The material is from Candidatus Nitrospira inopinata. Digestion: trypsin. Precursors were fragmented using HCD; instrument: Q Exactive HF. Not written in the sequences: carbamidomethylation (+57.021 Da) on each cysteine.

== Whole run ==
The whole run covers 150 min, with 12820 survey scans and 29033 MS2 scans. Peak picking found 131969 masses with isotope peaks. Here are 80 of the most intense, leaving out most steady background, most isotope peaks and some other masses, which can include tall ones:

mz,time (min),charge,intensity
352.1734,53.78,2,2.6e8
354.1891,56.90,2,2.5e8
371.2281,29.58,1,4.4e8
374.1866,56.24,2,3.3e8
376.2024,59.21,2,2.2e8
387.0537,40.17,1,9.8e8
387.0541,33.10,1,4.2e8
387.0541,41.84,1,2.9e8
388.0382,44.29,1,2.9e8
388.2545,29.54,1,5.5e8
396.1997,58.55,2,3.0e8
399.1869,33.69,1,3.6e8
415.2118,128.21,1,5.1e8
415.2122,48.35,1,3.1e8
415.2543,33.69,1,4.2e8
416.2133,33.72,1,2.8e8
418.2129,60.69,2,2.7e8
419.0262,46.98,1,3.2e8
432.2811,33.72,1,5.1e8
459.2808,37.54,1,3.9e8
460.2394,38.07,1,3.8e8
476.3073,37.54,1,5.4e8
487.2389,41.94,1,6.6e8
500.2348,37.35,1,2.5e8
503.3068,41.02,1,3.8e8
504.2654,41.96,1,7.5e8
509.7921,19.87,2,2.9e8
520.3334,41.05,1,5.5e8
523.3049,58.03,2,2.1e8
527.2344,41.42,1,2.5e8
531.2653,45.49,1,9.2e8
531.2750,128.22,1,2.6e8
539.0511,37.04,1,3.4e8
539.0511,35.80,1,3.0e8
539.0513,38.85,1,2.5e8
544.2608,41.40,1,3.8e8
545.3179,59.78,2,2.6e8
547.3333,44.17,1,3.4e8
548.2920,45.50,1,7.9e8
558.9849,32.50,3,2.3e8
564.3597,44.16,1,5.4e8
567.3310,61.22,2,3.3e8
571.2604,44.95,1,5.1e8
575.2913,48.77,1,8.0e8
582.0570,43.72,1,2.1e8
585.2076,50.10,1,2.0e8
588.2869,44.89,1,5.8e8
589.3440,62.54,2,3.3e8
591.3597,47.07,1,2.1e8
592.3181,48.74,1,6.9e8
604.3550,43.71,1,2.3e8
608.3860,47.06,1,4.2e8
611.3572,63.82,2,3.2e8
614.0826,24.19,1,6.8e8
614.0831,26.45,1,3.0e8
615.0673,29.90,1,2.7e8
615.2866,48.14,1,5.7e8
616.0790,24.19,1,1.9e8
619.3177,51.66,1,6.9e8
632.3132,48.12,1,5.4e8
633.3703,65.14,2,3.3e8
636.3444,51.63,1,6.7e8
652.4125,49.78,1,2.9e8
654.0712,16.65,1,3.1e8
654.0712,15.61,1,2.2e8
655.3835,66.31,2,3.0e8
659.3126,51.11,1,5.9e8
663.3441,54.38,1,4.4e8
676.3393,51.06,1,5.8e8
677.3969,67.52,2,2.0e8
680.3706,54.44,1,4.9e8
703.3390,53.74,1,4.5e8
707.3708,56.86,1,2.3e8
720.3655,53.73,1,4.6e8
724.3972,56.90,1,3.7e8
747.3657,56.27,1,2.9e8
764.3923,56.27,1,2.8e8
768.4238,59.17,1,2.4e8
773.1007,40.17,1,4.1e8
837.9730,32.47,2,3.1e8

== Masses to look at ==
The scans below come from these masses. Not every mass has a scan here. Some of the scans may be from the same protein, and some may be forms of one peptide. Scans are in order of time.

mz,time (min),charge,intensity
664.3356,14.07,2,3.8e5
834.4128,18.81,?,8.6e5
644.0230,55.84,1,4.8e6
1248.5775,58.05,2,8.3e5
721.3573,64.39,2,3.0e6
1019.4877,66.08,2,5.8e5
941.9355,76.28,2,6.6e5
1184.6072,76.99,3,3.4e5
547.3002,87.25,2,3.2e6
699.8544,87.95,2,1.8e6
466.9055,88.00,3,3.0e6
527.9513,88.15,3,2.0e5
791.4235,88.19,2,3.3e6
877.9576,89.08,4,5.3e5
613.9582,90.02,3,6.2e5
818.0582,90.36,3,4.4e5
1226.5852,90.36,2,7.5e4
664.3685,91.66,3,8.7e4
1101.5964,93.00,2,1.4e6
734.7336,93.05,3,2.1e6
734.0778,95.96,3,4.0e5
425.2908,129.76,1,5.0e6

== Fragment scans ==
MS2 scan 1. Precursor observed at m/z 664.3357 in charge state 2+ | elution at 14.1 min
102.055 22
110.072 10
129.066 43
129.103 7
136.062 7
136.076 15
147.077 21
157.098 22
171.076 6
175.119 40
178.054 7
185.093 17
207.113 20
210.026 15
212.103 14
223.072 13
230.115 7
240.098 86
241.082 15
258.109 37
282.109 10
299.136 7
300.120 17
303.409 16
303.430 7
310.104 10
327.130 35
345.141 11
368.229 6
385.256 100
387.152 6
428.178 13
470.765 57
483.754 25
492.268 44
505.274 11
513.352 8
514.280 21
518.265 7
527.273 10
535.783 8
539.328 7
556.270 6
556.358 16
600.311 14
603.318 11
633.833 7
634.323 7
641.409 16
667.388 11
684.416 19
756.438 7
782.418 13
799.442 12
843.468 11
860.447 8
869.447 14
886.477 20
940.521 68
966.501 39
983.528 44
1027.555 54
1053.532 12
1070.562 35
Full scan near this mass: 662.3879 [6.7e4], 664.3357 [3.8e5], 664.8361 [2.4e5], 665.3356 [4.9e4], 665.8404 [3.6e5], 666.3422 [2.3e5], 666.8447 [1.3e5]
Peaks accounted for:
175.12	y1
385.26	y3
556.36	y4
684.42	y5
799.44	y6
886.48	y7
983.53	y8
492.27	y8^2+
1070.56	y9
535.78	y9^2+
258.11	b2
345.14	b3
368.23	y3-17
539.33	y4-17
667.39	y5-17
782.42	y6-17
869.45	y7-17
966.50	y8-17
483.75	y8-17^2+
1053.53	y9-17
527.27	y9-17^2+
240.10	b2-18
241.08	b2-17
327.13	b3-18
102.06	a1
230.12	a2
157.10	internal SP-28
185.09	internal SP
282.11	internal PSD-18
300.12	internal PSD
387.15	internal SPSD
428.18	internal PSDQ
Top candidate: EQSPSDQK(+43.01)PIR - 90%

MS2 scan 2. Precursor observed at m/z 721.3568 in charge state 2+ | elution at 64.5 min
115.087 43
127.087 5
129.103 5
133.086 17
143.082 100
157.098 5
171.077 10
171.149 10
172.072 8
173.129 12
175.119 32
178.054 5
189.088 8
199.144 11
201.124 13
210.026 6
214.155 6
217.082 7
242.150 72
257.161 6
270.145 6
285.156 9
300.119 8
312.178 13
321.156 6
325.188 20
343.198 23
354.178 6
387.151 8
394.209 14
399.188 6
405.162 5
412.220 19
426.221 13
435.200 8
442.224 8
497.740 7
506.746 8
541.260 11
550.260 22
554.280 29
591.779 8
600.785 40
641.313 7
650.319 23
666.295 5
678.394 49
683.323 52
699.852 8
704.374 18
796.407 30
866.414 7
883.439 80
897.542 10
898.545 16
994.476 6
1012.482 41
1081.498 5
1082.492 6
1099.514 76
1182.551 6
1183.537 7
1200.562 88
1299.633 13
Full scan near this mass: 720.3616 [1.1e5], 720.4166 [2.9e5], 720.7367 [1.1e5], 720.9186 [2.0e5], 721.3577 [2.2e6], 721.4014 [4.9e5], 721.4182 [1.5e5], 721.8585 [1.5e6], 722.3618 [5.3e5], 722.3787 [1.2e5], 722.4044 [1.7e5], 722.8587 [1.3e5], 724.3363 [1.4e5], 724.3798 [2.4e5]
Peaks accounted for:
175.12	y1
312.18	y2
426.22	y3
554.28	y4
683.32	y5
796.41	y6
883.44	y7
442.22	y7^2+
1012.48	y8
506.75	y8^2+
1099.51	y9
550.26	y9^2+
1200.56	y10
600.79	y10^2+
1299.63	y11
650.32	y11^2+
143.08	b1
242.15	b2
343.20	b3
666.30	y5-17
866.41	y7-17
994.48	y8-18
497.74	y8-18^2+
1081.50	y9-18
1082.49	y9-17
1182.55	y10-18
1183.54	y10-17
591.78	y10-18^2+
641.31	y11-18^2+
325.19	b3-18
412.22	b4-18
541.26	b5-18
115.09	a1
214.16	a2
171.08	internal TS-18
173.13	internal VT-28
189.09	internal TS
201.12	internal VT
217.08	internal SE
405.16	internal TSES
Top candidate: (+43.01)-VVTSESIEQNHR - 90%

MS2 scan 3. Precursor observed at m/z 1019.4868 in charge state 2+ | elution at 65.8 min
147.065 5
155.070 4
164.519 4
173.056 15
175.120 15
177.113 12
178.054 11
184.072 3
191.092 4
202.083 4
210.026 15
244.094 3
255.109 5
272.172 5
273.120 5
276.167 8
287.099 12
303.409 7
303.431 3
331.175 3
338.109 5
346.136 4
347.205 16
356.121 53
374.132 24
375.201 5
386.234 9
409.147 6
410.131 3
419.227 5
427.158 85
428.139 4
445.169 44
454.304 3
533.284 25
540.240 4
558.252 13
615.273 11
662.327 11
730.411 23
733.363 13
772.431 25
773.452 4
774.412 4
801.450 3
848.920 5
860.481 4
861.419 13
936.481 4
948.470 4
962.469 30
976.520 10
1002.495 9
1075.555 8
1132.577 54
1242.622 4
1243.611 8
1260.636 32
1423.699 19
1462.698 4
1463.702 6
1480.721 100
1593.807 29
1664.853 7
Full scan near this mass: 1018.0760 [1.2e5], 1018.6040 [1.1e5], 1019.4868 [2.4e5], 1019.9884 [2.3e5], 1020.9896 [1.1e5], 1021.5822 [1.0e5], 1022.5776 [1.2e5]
Peaks accounted for:
175.12	y1
276.17	y2
347.21	y3
533.28	y4
662.33	y5
733.36	y6
861.42	y7
962.47	y8
1075.56	y9
1132.58	y10
1260.64	y11
1423.70	y12
1480.72	y13
1593.81	y14
1664.85	y15
173.06	b1
287.10	b2
374.13	b3
445.17	b4
558.25	b5
615.27	b6
1242.62	y11-18
1243.61	y11-17
1462.70	y13-18
1463.70	y13-17
356.12	b3-18
427.16	b4-18
428.14	b4-17
540.24	b5-18
346.14	a3
184.07	internal NS-18
202.08	internal NS
255.11	internal NSA-18
273.12	internal NSA
Top candidate: (+43.01)-ENSAIGYQGLTQAEWATR - 90%

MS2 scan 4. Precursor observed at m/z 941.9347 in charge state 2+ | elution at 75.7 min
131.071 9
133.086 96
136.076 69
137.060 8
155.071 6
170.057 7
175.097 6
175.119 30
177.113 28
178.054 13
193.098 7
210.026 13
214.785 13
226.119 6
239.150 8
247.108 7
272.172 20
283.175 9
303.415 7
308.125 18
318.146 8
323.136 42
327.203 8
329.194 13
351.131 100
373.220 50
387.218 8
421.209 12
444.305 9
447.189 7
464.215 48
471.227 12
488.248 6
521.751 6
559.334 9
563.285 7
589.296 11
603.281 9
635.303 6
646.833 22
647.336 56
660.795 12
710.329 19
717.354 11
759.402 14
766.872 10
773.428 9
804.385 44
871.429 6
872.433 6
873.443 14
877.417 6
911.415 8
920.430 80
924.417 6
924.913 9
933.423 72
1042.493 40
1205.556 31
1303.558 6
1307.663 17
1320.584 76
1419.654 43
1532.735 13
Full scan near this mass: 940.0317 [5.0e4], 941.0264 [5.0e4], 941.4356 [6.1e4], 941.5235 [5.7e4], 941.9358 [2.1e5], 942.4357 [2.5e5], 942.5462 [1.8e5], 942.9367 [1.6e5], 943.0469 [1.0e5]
Peaks accounted for:
175.12	y1
272.17	y2
373.22	y3
488.25	y4
589.30	y5
717.35	y6
804.39	y7
471.23	y8^2+
1042.49	y9
521.75	y9^2+
1205.56	y10
603.28	y10^2+
1320.58	y11
660.80	y11^2+
1419.65	y12
710.33	y12^2+
1532.74	y13
766.87	y13^2+
351.13	b3
464.22	b4
563.29	b5
1303.56	y11-17
170.06	b2-18
924.42	b8-18
323.14	a3
933.42	p-17^2+
136.08	imm. Y
Top candidate: (+43.01)-SGYLVDYTHSQTDTPR - 90%

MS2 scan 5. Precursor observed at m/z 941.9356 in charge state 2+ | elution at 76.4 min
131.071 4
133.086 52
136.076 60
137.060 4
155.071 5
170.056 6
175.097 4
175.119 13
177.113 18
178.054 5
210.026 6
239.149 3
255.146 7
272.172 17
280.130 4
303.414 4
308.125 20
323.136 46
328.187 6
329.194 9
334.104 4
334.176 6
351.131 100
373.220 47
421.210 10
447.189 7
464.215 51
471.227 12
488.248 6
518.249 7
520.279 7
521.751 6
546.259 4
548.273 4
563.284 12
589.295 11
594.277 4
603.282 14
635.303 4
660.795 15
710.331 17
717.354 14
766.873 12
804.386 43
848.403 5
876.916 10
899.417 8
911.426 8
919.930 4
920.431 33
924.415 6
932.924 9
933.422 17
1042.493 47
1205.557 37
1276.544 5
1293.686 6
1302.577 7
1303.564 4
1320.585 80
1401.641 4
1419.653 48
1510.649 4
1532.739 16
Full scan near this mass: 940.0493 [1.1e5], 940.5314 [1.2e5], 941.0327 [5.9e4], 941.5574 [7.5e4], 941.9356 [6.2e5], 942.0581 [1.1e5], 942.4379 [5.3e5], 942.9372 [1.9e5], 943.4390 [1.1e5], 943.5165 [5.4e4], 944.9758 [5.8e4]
The same precursor as scan 4. Recurring here: scan 4's y10, y10^2+, y11, y11^2+, y12, y12^2+, y13 and y13^2+.
Peaks accounted for:
175.12	y1
272.17	y2
373.22	y3
488.25	y4
589.30	y5
717.35	y6
804.39	y7
471.23	y8^2+
1042.49	y9
521.75	y9^2+
1205.56	y10
603.28	y10^2+
1320.59	y11
660.80	y11^2+
1419.65	y12
710.33	y12^2+
1532.74	y13
766.87	y13^2+
848.40	y14^2+
876.92	y15^2+
351.13	b3
464.22	b4
563.28	b5
1510.65	b13
255.15	y2-17
594.28	y10-18^2+
1302.58	y11-18
1303.56	y11-17
1401.64	y12-18
170.06	b2-18
924.42	b8-18
323.14	a3
932.92	p-18^2+
933.42	p-17^2+
328.19	internal LVD
334.18	internal GYL
136.08	imm. Y
Top candidate: (+43.01)-SGYLVDYTHSQTDTPR - 85%

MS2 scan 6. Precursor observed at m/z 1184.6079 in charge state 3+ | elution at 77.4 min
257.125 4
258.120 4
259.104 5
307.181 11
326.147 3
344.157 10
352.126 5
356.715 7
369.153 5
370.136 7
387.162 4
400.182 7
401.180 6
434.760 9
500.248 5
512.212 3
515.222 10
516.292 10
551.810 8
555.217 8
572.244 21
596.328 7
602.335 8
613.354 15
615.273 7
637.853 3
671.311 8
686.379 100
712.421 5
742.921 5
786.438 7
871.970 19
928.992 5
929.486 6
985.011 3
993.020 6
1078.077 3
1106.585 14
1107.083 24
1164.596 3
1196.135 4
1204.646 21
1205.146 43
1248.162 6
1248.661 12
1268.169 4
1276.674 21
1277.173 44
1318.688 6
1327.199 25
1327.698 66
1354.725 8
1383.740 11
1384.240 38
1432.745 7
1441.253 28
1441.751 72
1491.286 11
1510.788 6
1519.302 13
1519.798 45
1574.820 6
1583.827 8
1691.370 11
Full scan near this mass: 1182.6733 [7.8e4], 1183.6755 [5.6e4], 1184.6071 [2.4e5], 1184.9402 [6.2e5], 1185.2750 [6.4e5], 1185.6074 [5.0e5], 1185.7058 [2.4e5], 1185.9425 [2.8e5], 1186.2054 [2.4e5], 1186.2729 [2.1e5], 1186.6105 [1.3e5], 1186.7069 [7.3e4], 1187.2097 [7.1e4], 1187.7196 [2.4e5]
Peaks accounted for:
613.35	y5
307.18	y5^2+
712.42	y6
356.72	y6^2+
434.76	y8^2+
551.81	y10^2+
602.34	y11^2+
637.85	y12^2+
686.38	y13^2+
742.92	y14^2+
786.44	y15^2+
871.97	y17^2+
928.99	y18^2+
993.02	y19^2+
1078.08	y21^2+
1106.59	y22^2+
1204.65	y24^2+
1248.16	y25^2+
1276.67	y26^2+
1327.20	y27^2+
1383.74	y28^2+
1441.25	y29^2+
1519.30	y31^2+
259.10	b2
387.16	b3
515.22	b4
572.24	b5
671.31	b6
596.33	y5-17
1354.73	y13-17
1196.14	y24-17^2+
1268.17	y26-17^2+
1318.69	y27-17^2+
1432.75	y29-17^2+
1510.79	y31-17^2+
1574.82	y32-17^2+
369.15	b3-18
370.14	b3-17
555.22	b5-17
257.13	internal QQ
326.15	internal SQQ-18
344.16	internal SQQ
400.18	internal QGVD
401.18	internal SQQG
929.49	y18^2+ isotope
1107.08	y22^2+ isotope
1205.15	y24^2+ isotope
1248.66	y25^2+ isotope
1277.17	y26^2+ isotope
1327.70	y27^2+ isotope
1441.75	y29^2+ isotope
1519.80	y31^2+ isotope
Top candidate: (+43.01)-QSQQGVDITGSPVGGIQNGNSIPATAYGVVPANRR - 90%

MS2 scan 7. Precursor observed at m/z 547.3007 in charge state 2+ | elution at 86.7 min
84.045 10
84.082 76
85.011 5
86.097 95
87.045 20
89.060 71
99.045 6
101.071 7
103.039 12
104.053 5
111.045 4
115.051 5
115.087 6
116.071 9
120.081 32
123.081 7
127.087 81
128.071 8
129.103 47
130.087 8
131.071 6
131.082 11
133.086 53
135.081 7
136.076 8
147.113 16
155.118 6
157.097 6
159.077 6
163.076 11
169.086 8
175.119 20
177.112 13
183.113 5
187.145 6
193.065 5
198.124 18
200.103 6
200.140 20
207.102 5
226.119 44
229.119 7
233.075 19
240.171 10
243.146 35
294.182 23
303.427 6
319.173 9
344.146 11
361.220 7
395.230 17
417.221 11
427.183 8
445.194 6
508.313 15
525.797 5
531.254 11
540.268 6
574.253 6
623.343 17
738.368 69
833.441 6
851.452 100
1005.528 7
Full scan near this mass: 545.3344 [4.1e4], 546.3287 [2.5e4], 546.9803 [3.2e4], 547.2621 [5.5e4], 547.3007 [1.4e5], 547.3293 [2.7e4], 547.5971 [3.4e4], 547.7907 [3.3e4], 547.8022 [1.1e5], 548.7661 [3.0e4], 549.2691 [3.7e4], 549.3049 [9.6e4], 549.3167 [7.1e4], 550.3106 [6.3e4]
Peaks accounted for:
147.11	y1
294.18	y2
395.23	y3
508.31	y4
623.34	y5
738.37	y6
851.45	y7
243.15	b2
129.10	y1-18
130.09	y1-17
833.44	y7-18
417.22	y7-18^2+
1005.53	y8-17
226.12	b2-17
229.12	internal ID
344.15	internal IDD
445.19	internal DDLT
84.08	imm. K-17
86.10	imm. L/I
120.08	imm. F
Top candidate: AK(+43.01)IDDLTFK - 85%; or (+43.01)-AKIDDLTFK - 5%
Same sequence; the site is what is uncertain.

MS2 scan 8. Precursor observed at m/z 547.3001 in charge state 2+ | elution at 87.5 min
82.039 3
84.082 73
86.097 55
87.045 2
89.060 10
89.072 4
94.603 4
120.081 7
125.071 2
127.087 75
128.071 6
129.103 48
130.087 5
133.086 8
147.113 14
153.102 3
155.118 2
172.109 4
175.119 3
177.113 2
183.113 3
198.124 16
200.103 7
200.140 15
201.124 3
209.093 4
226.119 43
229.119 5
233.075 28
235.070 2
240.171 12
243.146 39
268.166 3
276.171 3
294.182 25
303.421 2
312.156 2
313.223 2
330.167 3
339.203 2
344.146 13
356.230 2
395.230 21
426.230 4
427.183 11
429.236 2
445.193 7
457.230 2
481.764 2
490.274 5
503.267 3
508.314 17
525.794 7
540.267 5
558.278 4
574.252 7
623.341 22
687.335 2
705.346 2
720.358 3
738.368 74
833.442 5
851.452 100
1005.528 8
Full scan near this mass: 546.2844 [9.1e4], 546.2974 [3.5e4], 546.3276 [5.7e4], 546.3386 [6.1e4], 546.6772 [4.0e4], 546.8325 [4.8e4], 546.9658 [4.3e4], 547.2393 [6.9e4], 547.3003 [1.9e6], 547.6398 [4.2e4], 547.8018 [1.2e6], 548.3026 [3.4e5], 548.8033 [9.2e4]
The same precursor as scan 7. Shared peaks include that scan's b2, y1, y2, y3, y4, y5, y6 and y7.
Peaks accounted for:
147.11	y1
294.18	y2
395.23	y3
508.31	y4
623.34	y5
738.37	y6
851.45	y7
426.23	y7^2+
243.15	b2
356.23	b3
129.10	y1-18
130.09	y1-17
276.17	y2-18
720.36	y6-18
833.44	y7-18
1005.53	y8-17
503.27	y8-17^2+
226.12	b2-17
339.20	b3-17
201.12	internal ID-28
229.12	internal ID
312.16	internal DLT-18
330.17	internal DLT
344.15	internal IDD
445.19	internal DDLT
457.23	internal IDDL
84.08	imm. K-17
86.10	imm. L/I
120.08	imm. F
Top candidate: AK(+43.01)IDDLTFK - 85%

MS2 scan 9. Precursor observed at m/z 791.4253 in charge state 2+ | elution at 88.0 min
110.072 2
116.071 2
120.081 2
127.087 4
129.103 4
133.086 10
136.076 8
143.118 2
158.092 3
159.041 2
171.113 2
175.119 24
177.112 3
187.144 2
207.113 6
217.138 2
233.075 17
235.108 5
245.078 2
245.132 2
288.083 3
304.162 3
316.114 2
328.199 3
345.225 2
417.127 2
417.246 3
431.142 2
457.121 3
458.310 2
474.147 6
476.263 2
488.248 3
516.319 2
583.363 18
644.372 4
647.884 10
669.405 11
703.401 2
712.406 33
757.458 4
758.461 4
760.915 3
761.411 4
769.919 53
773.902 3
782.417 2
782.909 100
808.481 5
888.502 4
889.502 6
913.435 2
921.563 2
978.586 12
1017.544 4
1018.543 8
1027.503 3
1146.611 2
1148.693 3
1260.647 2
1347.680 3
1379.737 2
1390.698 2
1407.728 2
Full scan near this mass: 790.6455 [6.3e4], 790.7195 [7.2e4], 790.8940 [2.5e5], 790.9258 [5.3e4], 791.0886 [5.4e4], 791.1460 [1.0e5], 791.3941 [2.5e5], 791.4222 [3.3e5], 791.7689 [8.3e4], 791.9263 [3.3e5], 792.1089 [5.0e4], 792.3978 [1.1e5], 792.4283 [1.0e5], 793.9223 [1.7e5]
Peaks accounted for:
175.12	y1
345.23	y3
458.31	y4
669.41	y6
583.36	y11^2+
647.88	y12^2+
712.41	y13^2+
159.04	b1
288.08	b2
417.13	b3
474.15	b4
913.44	b8
1407.73	b13
158.09	y1-17
328.20	y3-17
808.48	y7-17
921.56	y8-17
978.59	y9-17
1148.69	y11-17
703.40	y13-18^2+
1390.70	b13-17
1379.74	a13
782.42	p-18^2+
782.91	p-17^2+
143.12	internal GL-28
171.11	internal GL
316.11	internal EEG
Top candidate: (+43.01)-DEEGLGIRPNIGIR - 90%

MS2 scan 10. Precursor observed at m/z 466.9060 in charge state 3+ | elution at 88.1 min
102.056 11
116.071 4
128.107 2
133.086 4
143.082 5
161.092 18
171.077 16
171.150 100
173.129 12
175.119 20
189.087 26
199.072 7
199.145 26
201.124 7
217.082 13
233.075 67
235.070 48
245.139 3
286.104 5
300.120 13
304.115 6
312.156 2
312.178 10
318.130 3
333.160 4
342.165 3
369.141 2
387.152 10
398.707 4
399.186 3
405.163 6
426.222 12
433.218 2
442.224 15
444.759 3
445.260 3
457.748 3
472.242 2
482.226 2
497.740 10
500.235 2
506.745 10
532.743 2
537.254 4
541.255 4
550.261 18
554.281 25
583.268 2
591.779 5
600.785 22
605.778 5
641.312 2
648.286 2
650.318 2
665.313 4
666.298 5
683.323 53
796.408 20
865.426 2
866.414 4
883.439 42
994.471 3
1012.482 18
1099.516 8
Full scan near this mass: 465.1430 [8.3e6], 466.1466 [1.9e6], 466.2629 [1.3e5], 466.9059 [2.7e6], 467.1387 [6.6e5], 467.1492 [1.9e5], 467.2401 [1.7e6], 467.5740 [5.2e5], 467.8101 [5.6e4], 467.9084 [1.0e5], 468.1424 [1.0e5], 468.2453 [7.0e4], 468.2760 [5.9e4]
Against scan 2, the neutral mass is about 43.00 Da lighter. Shared peaks include scan 2's y7, y7^2+, y8, y8^2+, y9, y9^2+, y10^2+ and y11^2+. Shifted by that mass: scan 2's b2 to 199.15.
Peaks accounted for:
175.12	y1
312.18	y2
426.22	y3
554.28	y4
683.32	y5
342.17	y5^2+
796.41	y6
398.71	y6^2+
883.44	y7
442.22	y7^2+
1012.48	y8
506.75	y8^2+
1099.52	y9
550.26	y9^2+
600.79	y10^2+
650.32	y11^2+
199.15	b2
537.25	y4-17
665.31	y5-18
666.30	y5-17
333.16	y5-18^2+
865.43	y7-18
866.41	y7-17
433.22	y7-18^2+
994.47	y8-18
497.74	y8-18^2+
541.26	y9-18^2+
591.78	y10-18^2+
641.31	y11-18^2+
171.15	a2
161.09	internal TS-28
171.08	internal TS-18
173.13	internal VT-28
189.09	internal TS
199.07	internal SE-18
201.12	internal VT
217.08	internal SE
286.10	internal SES-18
300.12	internal TSE-18
304.12	internal SES
318.13	internal TSE
405.16	internal TSES
102.06	imm. E
Top candidate: VVTSESIEQNHR - 99%

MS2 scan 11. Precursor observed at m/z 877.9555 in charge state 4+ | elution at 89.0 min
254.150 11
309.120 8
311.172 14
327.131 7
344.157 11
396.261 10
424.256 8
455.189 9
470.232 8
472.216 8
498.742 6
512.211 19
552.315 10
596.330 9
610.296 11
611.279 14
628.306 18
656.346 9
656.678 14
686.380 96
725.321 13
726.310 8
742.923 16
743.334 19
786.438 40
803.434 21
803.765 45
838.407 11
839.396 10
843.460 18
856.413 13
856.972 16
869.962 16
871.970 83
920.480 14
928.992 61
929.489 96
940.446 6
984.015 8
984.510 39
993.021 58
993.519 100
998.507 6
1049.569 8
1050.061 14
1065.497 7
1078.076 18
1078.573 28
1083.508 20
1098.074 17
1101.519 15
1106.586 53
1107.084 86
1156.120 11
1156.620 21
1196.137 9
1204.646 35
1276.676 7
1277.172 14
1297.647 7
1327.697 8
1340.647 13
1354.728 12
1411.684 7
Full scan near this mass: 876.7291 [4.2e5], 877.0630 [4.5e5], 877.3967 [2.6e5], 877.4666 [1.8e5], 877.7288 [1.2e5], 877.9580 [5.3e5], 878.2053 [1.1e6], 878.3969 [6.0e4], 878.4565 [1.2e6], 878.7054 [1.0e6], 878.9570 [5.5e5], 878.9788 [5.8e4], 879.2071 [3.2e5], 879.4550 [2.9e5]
Against scan 6, the neutral mass is about 43.01 Da lighter. Recurring here: that scan's y15^2+, y17^2+, y18^2+, y19^2+, y21^2+, y22^2+, y24^2+ and y26^2+. Moved by the same mass: that scan's b3 to 344.16, b4 to 472.22, b6 to 628.31.
Peaks accounted for:
686.38	y13^2+
742.92	y14^2+
786.44	y15^2+
843.46	y16^2+
871.97	y17^2+
928.99	y18^2+
993.02	y19^2+
1049.57	y20^2+
1078.08	y21^2+
1106.59	y22^2+
1156.12	y23^2+
1204.65	y24^2+
803.43	y24^3+
1276.68	y26^2+
344.16	b3
472.22	b4
628.31	b6
743.33	b7
856.41	b8
1101.52	b11
1297.65	b13
1411.68	b15
596.33	y5-17
1354.73	y13-17
920.48	y18-17^2+
984.02	y19-18^2+
984.51	y19-17^2+
1098.07	y22-17^2+
1196.14	y24-17^2+
327.13	b3-17
455.19	b4-17
512.21	b5-17
610.30	b6-18
611.28	b6-17
725.32	b7-18
726.31	b7-17
838.41	b8-18
839.40	b8-17
940.45	b9-17
1083.51	b11-18
254.15	internal PVG
311.17	internal PVGG
424.26	internal PVGGI
552.32	internal PVGGIQ
803.77	y24^3+ isotope
929.49	y18^2+ isotope
993.52	y19^2+ isotope
1078.57	y21^2+ isotope
1107.08	y22^2+ isotope
1156.62	y23^2+ isotope
1277.17	y26^2+ isotope
Top candidate: QSQQGVDITGSPVGGIQNGNSIPATAYGVVPANRR - 99%

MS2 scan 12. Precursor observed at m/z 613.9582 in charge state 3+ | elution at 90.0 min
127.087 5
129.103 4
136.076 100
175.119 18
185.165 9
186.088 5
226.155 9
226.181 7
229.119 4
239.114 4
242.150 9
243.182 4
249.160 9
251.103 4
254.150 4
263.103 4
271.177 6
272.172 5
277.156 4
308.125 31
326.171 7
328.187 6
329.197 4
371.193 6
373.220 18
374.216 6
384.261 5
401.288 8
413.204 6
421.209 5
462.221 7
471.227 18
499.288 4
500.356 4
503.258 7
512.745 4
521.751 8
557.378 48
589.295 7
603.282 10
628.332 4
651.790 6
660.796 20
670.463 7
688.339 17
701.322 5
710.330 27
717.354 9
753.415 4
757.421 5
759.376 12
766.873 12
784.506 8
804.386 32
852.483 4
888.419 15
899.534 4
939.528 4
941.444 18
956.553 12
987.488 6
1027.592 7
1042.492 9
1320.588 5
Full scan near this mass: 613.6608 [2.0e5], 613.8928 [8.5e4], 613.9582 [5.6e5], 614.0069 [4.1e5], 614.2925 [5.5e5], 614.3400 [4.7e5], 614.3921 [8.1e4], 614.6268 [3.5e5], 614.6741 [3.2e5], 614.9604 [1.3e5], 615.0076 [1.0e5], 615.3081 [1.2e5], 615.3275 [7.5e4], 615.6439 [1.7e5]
Compared with scan 4, this peptide measures about 43.00 Da lighter. Shared peaks include that scan's y8^2+, y9, y9^2+, y10^2+, y11, y11^2+, y12^2+ and y13^2+. Shifted by that mass: scan 4's b3 to 308.13, b4 to 421.21.
Peaks accounted for:
175.12	y1
272.17	y2
373.22	y3
589.30	y5
717.35	y6
804.39	y7
941.44	y8
471.23	y8^2+
1042.49	y9
521.75	y9^2+
603.28	y10^2+
1320.59	y11
660.80	y11^2+
710.33	y12^2+
766.87	y13^2+
308.13	b3
421.21	b4
462.22	y8-18^2+
512.75	y9-18^2+
651.79	y11-18^2+
701.32	y12-18^2+
239.11	internal TH
249.16	internal YL-28
277.16	internal YL
328.19	internal LVD
136.08	imm. Y
Top candidate: SGYLVDYTHSQTDTPR - 99%

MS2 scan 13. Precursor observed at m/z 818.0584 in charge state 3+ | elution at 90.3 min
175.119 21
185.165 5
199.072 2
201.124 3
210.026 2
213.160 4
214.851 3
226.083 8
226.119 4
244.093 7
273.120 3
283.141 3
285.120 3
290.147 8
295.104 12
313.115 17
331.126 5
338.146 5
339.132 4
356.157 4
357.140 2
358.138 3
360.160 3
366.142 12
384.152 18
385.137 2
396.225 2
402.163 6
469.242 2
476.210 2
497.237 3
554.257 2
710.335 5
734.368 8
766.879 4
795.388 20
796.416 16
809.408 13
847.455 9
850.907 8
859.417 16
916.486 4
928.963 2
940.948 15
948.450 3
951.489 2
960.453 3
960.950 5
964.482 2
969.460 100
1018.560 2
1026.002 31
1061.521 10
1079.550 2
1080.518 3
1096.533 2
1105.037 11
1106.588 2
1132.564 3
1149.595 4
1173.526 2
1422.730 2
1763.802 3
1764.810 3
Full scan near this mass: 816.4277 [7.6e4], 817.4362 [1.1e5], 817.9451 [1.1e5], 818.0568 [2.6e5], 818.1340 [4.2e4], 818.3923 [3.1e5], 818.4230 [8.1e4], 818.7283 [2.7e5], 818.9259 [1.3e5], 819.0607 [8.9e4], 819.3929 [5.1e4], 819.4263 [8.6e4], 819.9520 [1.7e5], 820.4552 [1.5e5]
Peaks accounted for:
175.12	y1
290.15	y2
476.21	y4
710.34	y12^2+
766.88	y13^2+
795.39	y14^2+
859.42	y15^2+
940.95	y16^2+
969.46	y17^2+
1026.00	y18^2+
1061.52	y19^2+
1105.04	y20^2+
244.09	b2
331.13	b3
402.16	b4
273.12	y2-17
1173.53	y10-17
850.91	y15-17^2+
960.45	y17-18^2+
960.95	y17-17^2+
1096.53	y20-17^2+
226.08	b2-18
313.12	b3-18
384.15	b4-18
385.14	b4-17
497.24	b5-18
554.26	b6-18
Top candidate: ENSAIGYQGLTQAEWATRGEDR - 99%

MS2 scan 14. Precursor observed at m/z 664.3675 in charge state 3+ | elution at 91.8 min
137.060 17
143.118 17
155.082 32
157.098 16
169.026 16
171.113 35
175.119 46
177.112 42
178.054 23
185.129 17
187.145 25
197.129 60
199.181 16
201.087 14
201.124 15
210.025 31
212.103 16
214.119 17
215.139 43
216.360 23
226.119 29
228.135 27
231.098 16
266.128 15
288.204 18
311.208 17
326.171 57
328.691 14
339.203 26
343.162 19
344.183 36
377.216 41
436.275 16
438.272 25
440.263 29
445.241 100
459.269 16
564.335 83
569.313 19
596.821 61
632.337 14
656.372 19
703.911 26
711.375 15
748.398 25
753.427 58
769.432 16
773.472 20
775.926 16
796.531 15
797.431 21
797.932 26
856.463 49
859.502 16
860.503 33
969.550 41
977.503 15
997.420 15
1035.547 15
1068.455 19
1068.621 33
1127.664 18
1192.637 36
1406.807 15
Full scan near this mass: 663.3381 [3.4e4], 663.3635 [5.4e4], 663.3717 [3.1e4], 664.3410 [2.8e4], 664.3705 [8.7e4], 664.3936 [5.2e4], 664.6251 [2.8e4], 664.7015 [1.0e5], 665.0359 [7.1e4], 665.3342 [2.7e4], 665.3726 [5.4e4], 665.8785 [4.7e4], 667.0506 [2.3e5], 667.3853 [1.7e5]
Peaks accounted for:
445.24	y5
1192.64	y12
596.82	y12^2+
632.34	y13^2+
711.38	y15^2+
215.14	b2
344.18	b3
214.12	y5-18^2+
977.50	y10-17
197.13	b2-18
326.17	b3-18
187.15	a2
Top candidate: LTEIIGTAPTALDHIPGSGK - 90%

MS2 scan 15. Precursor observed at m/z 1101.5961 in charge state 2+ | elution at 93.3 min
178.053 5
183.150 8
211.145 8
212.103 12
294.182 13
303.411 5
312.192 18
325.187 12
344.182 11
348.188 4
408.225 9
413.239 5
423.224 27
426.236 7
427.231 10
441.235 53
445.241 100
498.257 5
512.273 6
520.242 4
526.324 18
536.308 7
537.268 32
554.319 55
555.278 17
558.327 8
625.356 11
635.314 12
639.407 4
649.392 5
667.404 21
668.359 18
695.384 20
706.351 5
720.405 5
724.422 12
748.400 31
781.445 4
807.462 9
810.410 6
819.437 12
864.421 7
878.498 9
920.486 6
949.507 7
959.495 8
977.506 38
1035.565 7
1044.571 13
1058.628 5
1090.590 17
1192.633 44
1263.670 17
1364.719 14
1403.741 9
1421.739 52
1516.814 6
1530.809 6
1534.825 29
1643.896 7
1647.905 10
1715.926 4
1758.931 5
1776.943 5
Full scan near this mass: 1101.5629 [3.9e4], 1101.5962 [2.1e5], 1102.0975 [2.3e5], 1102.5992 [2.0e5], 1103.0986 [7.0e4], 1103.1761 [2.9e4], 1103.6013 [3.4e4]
Compared with scan 14, the neutral mass is about 211.10 Da heavier. Recurring here: scan 14's y5 and y12. Moved by the same mass: that scan's b2 to 426.24 (b4 here), b3 to 555.28 (b5 here).
Peaks accounted for:
348.19	y4
445.24	y5
558.33	y6
695.38	y7
810.41	y8
1192.63	y12
1263.67	y13
1364.72	y14
1421.74	y15
1534.83	y16
1647.91	y17
1776.94	y18
1044.57	y21^2+
212.10	b2
325.19	b3
426.24	b4
555.28	b5
668.36	b6
781.45	b7
427.23	y5-18
977.51	y10-17
1403.74	y15-18
1516.81	y16-18
1758.93	y18-18
1035.57	y21-18^2+
408.23	b4-18
537.27	b5-18
183.15	internal PL-28
211.15	internal PL
294.18	internal PLT-18
312.19	internal PLT
344.18	internal LTE
413.24	internal EIIG
441.24	internal PLTE
498.26	internal PTALD
554.32	internal PLTEI
635.31	internal PTALDH
667.40	internal PLTEII
Top candidate: (+43.01)-APLTEIIGTAPTALDHIPGSGK - 85%

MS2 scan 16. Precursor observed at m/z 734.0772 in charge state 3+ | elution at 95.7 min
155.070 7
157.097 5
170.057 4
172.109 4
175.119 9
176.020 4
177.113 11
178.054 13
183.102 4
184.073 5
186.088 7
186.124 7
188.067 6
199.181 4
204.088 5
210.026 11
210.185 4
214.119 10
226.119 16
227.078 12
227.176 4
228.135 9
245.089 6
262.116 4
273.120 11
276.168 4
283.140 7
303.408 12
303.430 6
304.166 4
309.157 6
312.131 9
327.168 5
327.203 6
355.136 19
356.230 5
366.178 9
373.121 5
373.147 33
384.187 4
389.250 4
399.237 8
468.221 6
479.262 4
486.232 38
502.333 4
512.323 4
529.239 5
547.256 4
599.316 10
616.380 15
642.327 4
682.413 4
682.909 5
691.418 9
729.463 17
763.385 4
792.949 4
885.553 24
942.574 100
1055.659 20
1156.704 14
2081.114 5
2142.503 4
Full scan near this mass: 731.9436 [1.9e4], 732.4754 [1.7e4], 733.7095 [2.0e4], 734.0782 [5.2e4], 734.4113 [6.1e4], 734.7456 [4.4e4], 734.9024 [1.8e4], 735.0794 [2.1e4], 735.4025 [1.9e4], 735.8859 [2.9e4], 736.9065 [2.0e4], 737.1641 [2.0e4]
Peaks accounted for:
175.12	y1
276.17	y2
389.25	y3
502.33	y4
616.38	y5
729.46	y6
885.55	y8
942.57	y9
1055.66	y10
1156.70	y11
691.42	y13^2+
188.07	b2
245.09	b3
373.15	b4
486.23	b5
599.32	b6
186.12	y3-18^2+
356.23	y6-18^2+
682.41	y13-18^2+
792.95	y15-17^2+
170.06	b2-18
227.08	b3-18
355.14	b4-18
468.22	b5-18
157.10	internal GV
186.09	internal GQ
199.18	internal LL-28
214.12	internal GGV
226.12	internal PQ
227.18	internal LL
228.14	internal IN
273.12	internal SGQ
283.14	internal GPQ
309.16	internal PQT-18
327.17	internal PQT
327.20	internal VIN
384.19	internal GPQT
682.91	y13-18^2+ isotope
Top candidate: (+43.01)-GSGQLLYGPQTIGGVINLITR - 90%

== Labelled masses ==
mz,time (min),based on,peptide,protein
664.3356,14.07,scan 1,EQSPSDQK(+43.01)PIR,Putative Iron(III) dicitrate transport protein FecA (A0A0S4KUJ1)
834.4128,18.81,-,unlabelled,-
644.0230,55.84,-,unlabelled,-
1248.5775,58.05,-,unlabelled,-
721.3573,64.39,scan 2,(+43.01)-VVTSESIEQNHR,Putative Iron(III) dicitrate transport protein FecA (A0A0S4KUJ1)
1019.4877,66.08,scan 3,(+43.01)-ENSAIGYQGLTQAEWATR,Putative Iron(III) dicitrate transport protein FecA (A0A0S4KUJ1)
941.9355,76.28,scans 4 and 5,(+43.01)-SGYLVDYTHSQTDTPR,Putative Iron(III) dicitrate transport protein FecA (A0A0S4KUJ1)
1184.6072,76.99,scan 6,(+43.01)-QSQQGVDITGSPVGGIQNGNSIPATAYGVVPANRR,Putative Iron(III) dicitrate transport protein FecA (A0A0S4KUJ1)
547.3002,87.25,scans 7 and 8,AK(+43.01)IDDLTFK,Putative Iron(III) dicitrate transport protein FecA (A0A0S4KUJ1)
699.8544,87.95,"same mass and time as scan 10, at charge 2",VVTSESIEQNHR,Putative Iron(III) dicitrate transport protein FecA (A0A0S4KUJ1)
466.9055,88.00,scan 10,VVTSESIEQNHR,Putative Iron(III) dicitrate transport protein FecA (A0A0S4KUJ1)
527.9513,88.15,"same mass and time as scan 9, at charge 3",(+43.01)-DEEGLGIRPNIGIR,Putative Iron(III) dicitrate transport protein FecA (A0A0S4KUJ1)
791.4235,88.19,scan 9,(+43.01)-DEEGLGIRPNIGIR,Putative Iron(III) dicitrate transport protein FecA (A0A0S4KUJ1)
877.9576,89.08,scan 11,QSQQGVDITGSPVGGIQNGNSIPATAYGVVPANRR,Putative Iron(III) dicitrate transport protein FecA (A0A0S4KUJ1)
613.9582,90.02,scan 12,SGYLVDYTHSQTDTPR,Putative Iron(III) dicitrate transport protein FecA (A0A0S4KUJ1)
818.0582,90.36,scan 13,ENSAIGYQGLTQAEWATRGEDR,Putative Iron(III) dicitrate transport protein FecA (A0A0S4KUJ1)
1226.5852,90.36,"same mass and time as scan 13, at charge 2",ENSAIGYQGLTQAEWATRGEDR,Putative Iron(III) dicitrate transport protein FecA (A0A0S4KUJ1)
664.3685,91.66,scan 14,LTEIIGTAPTALDHIPGSGK,Putative Iron(III) dicitrate transport protein FecA (A0A0S4KUJ1)
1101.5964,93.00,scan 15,(+43.01)-APLTEIIGTAPTALDHIPGSGK,Putative Iron(III) dicitrate transport protein FecA (A0A0S4KUJ1)
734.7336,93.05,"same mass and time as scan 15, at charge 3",(+43.01)-APLTEIIGTAPTALDHIPGSGK,Putative Iron(III) dicitrate transport protein FecA (A0A0S4KUJ1)
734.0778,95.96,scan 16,(+43.01)-GSGQLLYGPQTIGGVINLITR,Putative Iron(III) dicitrate transport protein FecA (A0A0S4KUJ1)
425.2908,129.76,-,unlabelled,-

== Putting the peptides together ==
- Scans 1, 2, 3, 4, 5, 6, 7, 8, 9, 10, 11, 12, 13, 14, 15 and 16: 11 peptides of Putative Iron(III) dicitrate transport protein FecA (NITINOP_1884, A0A0S4KUJ1, Candidatus Nitrospira). These scans cover residues 62-106, 123-136, 182-202, 235-250, 256-264, 284-305 and 351-385 of its 790 residues.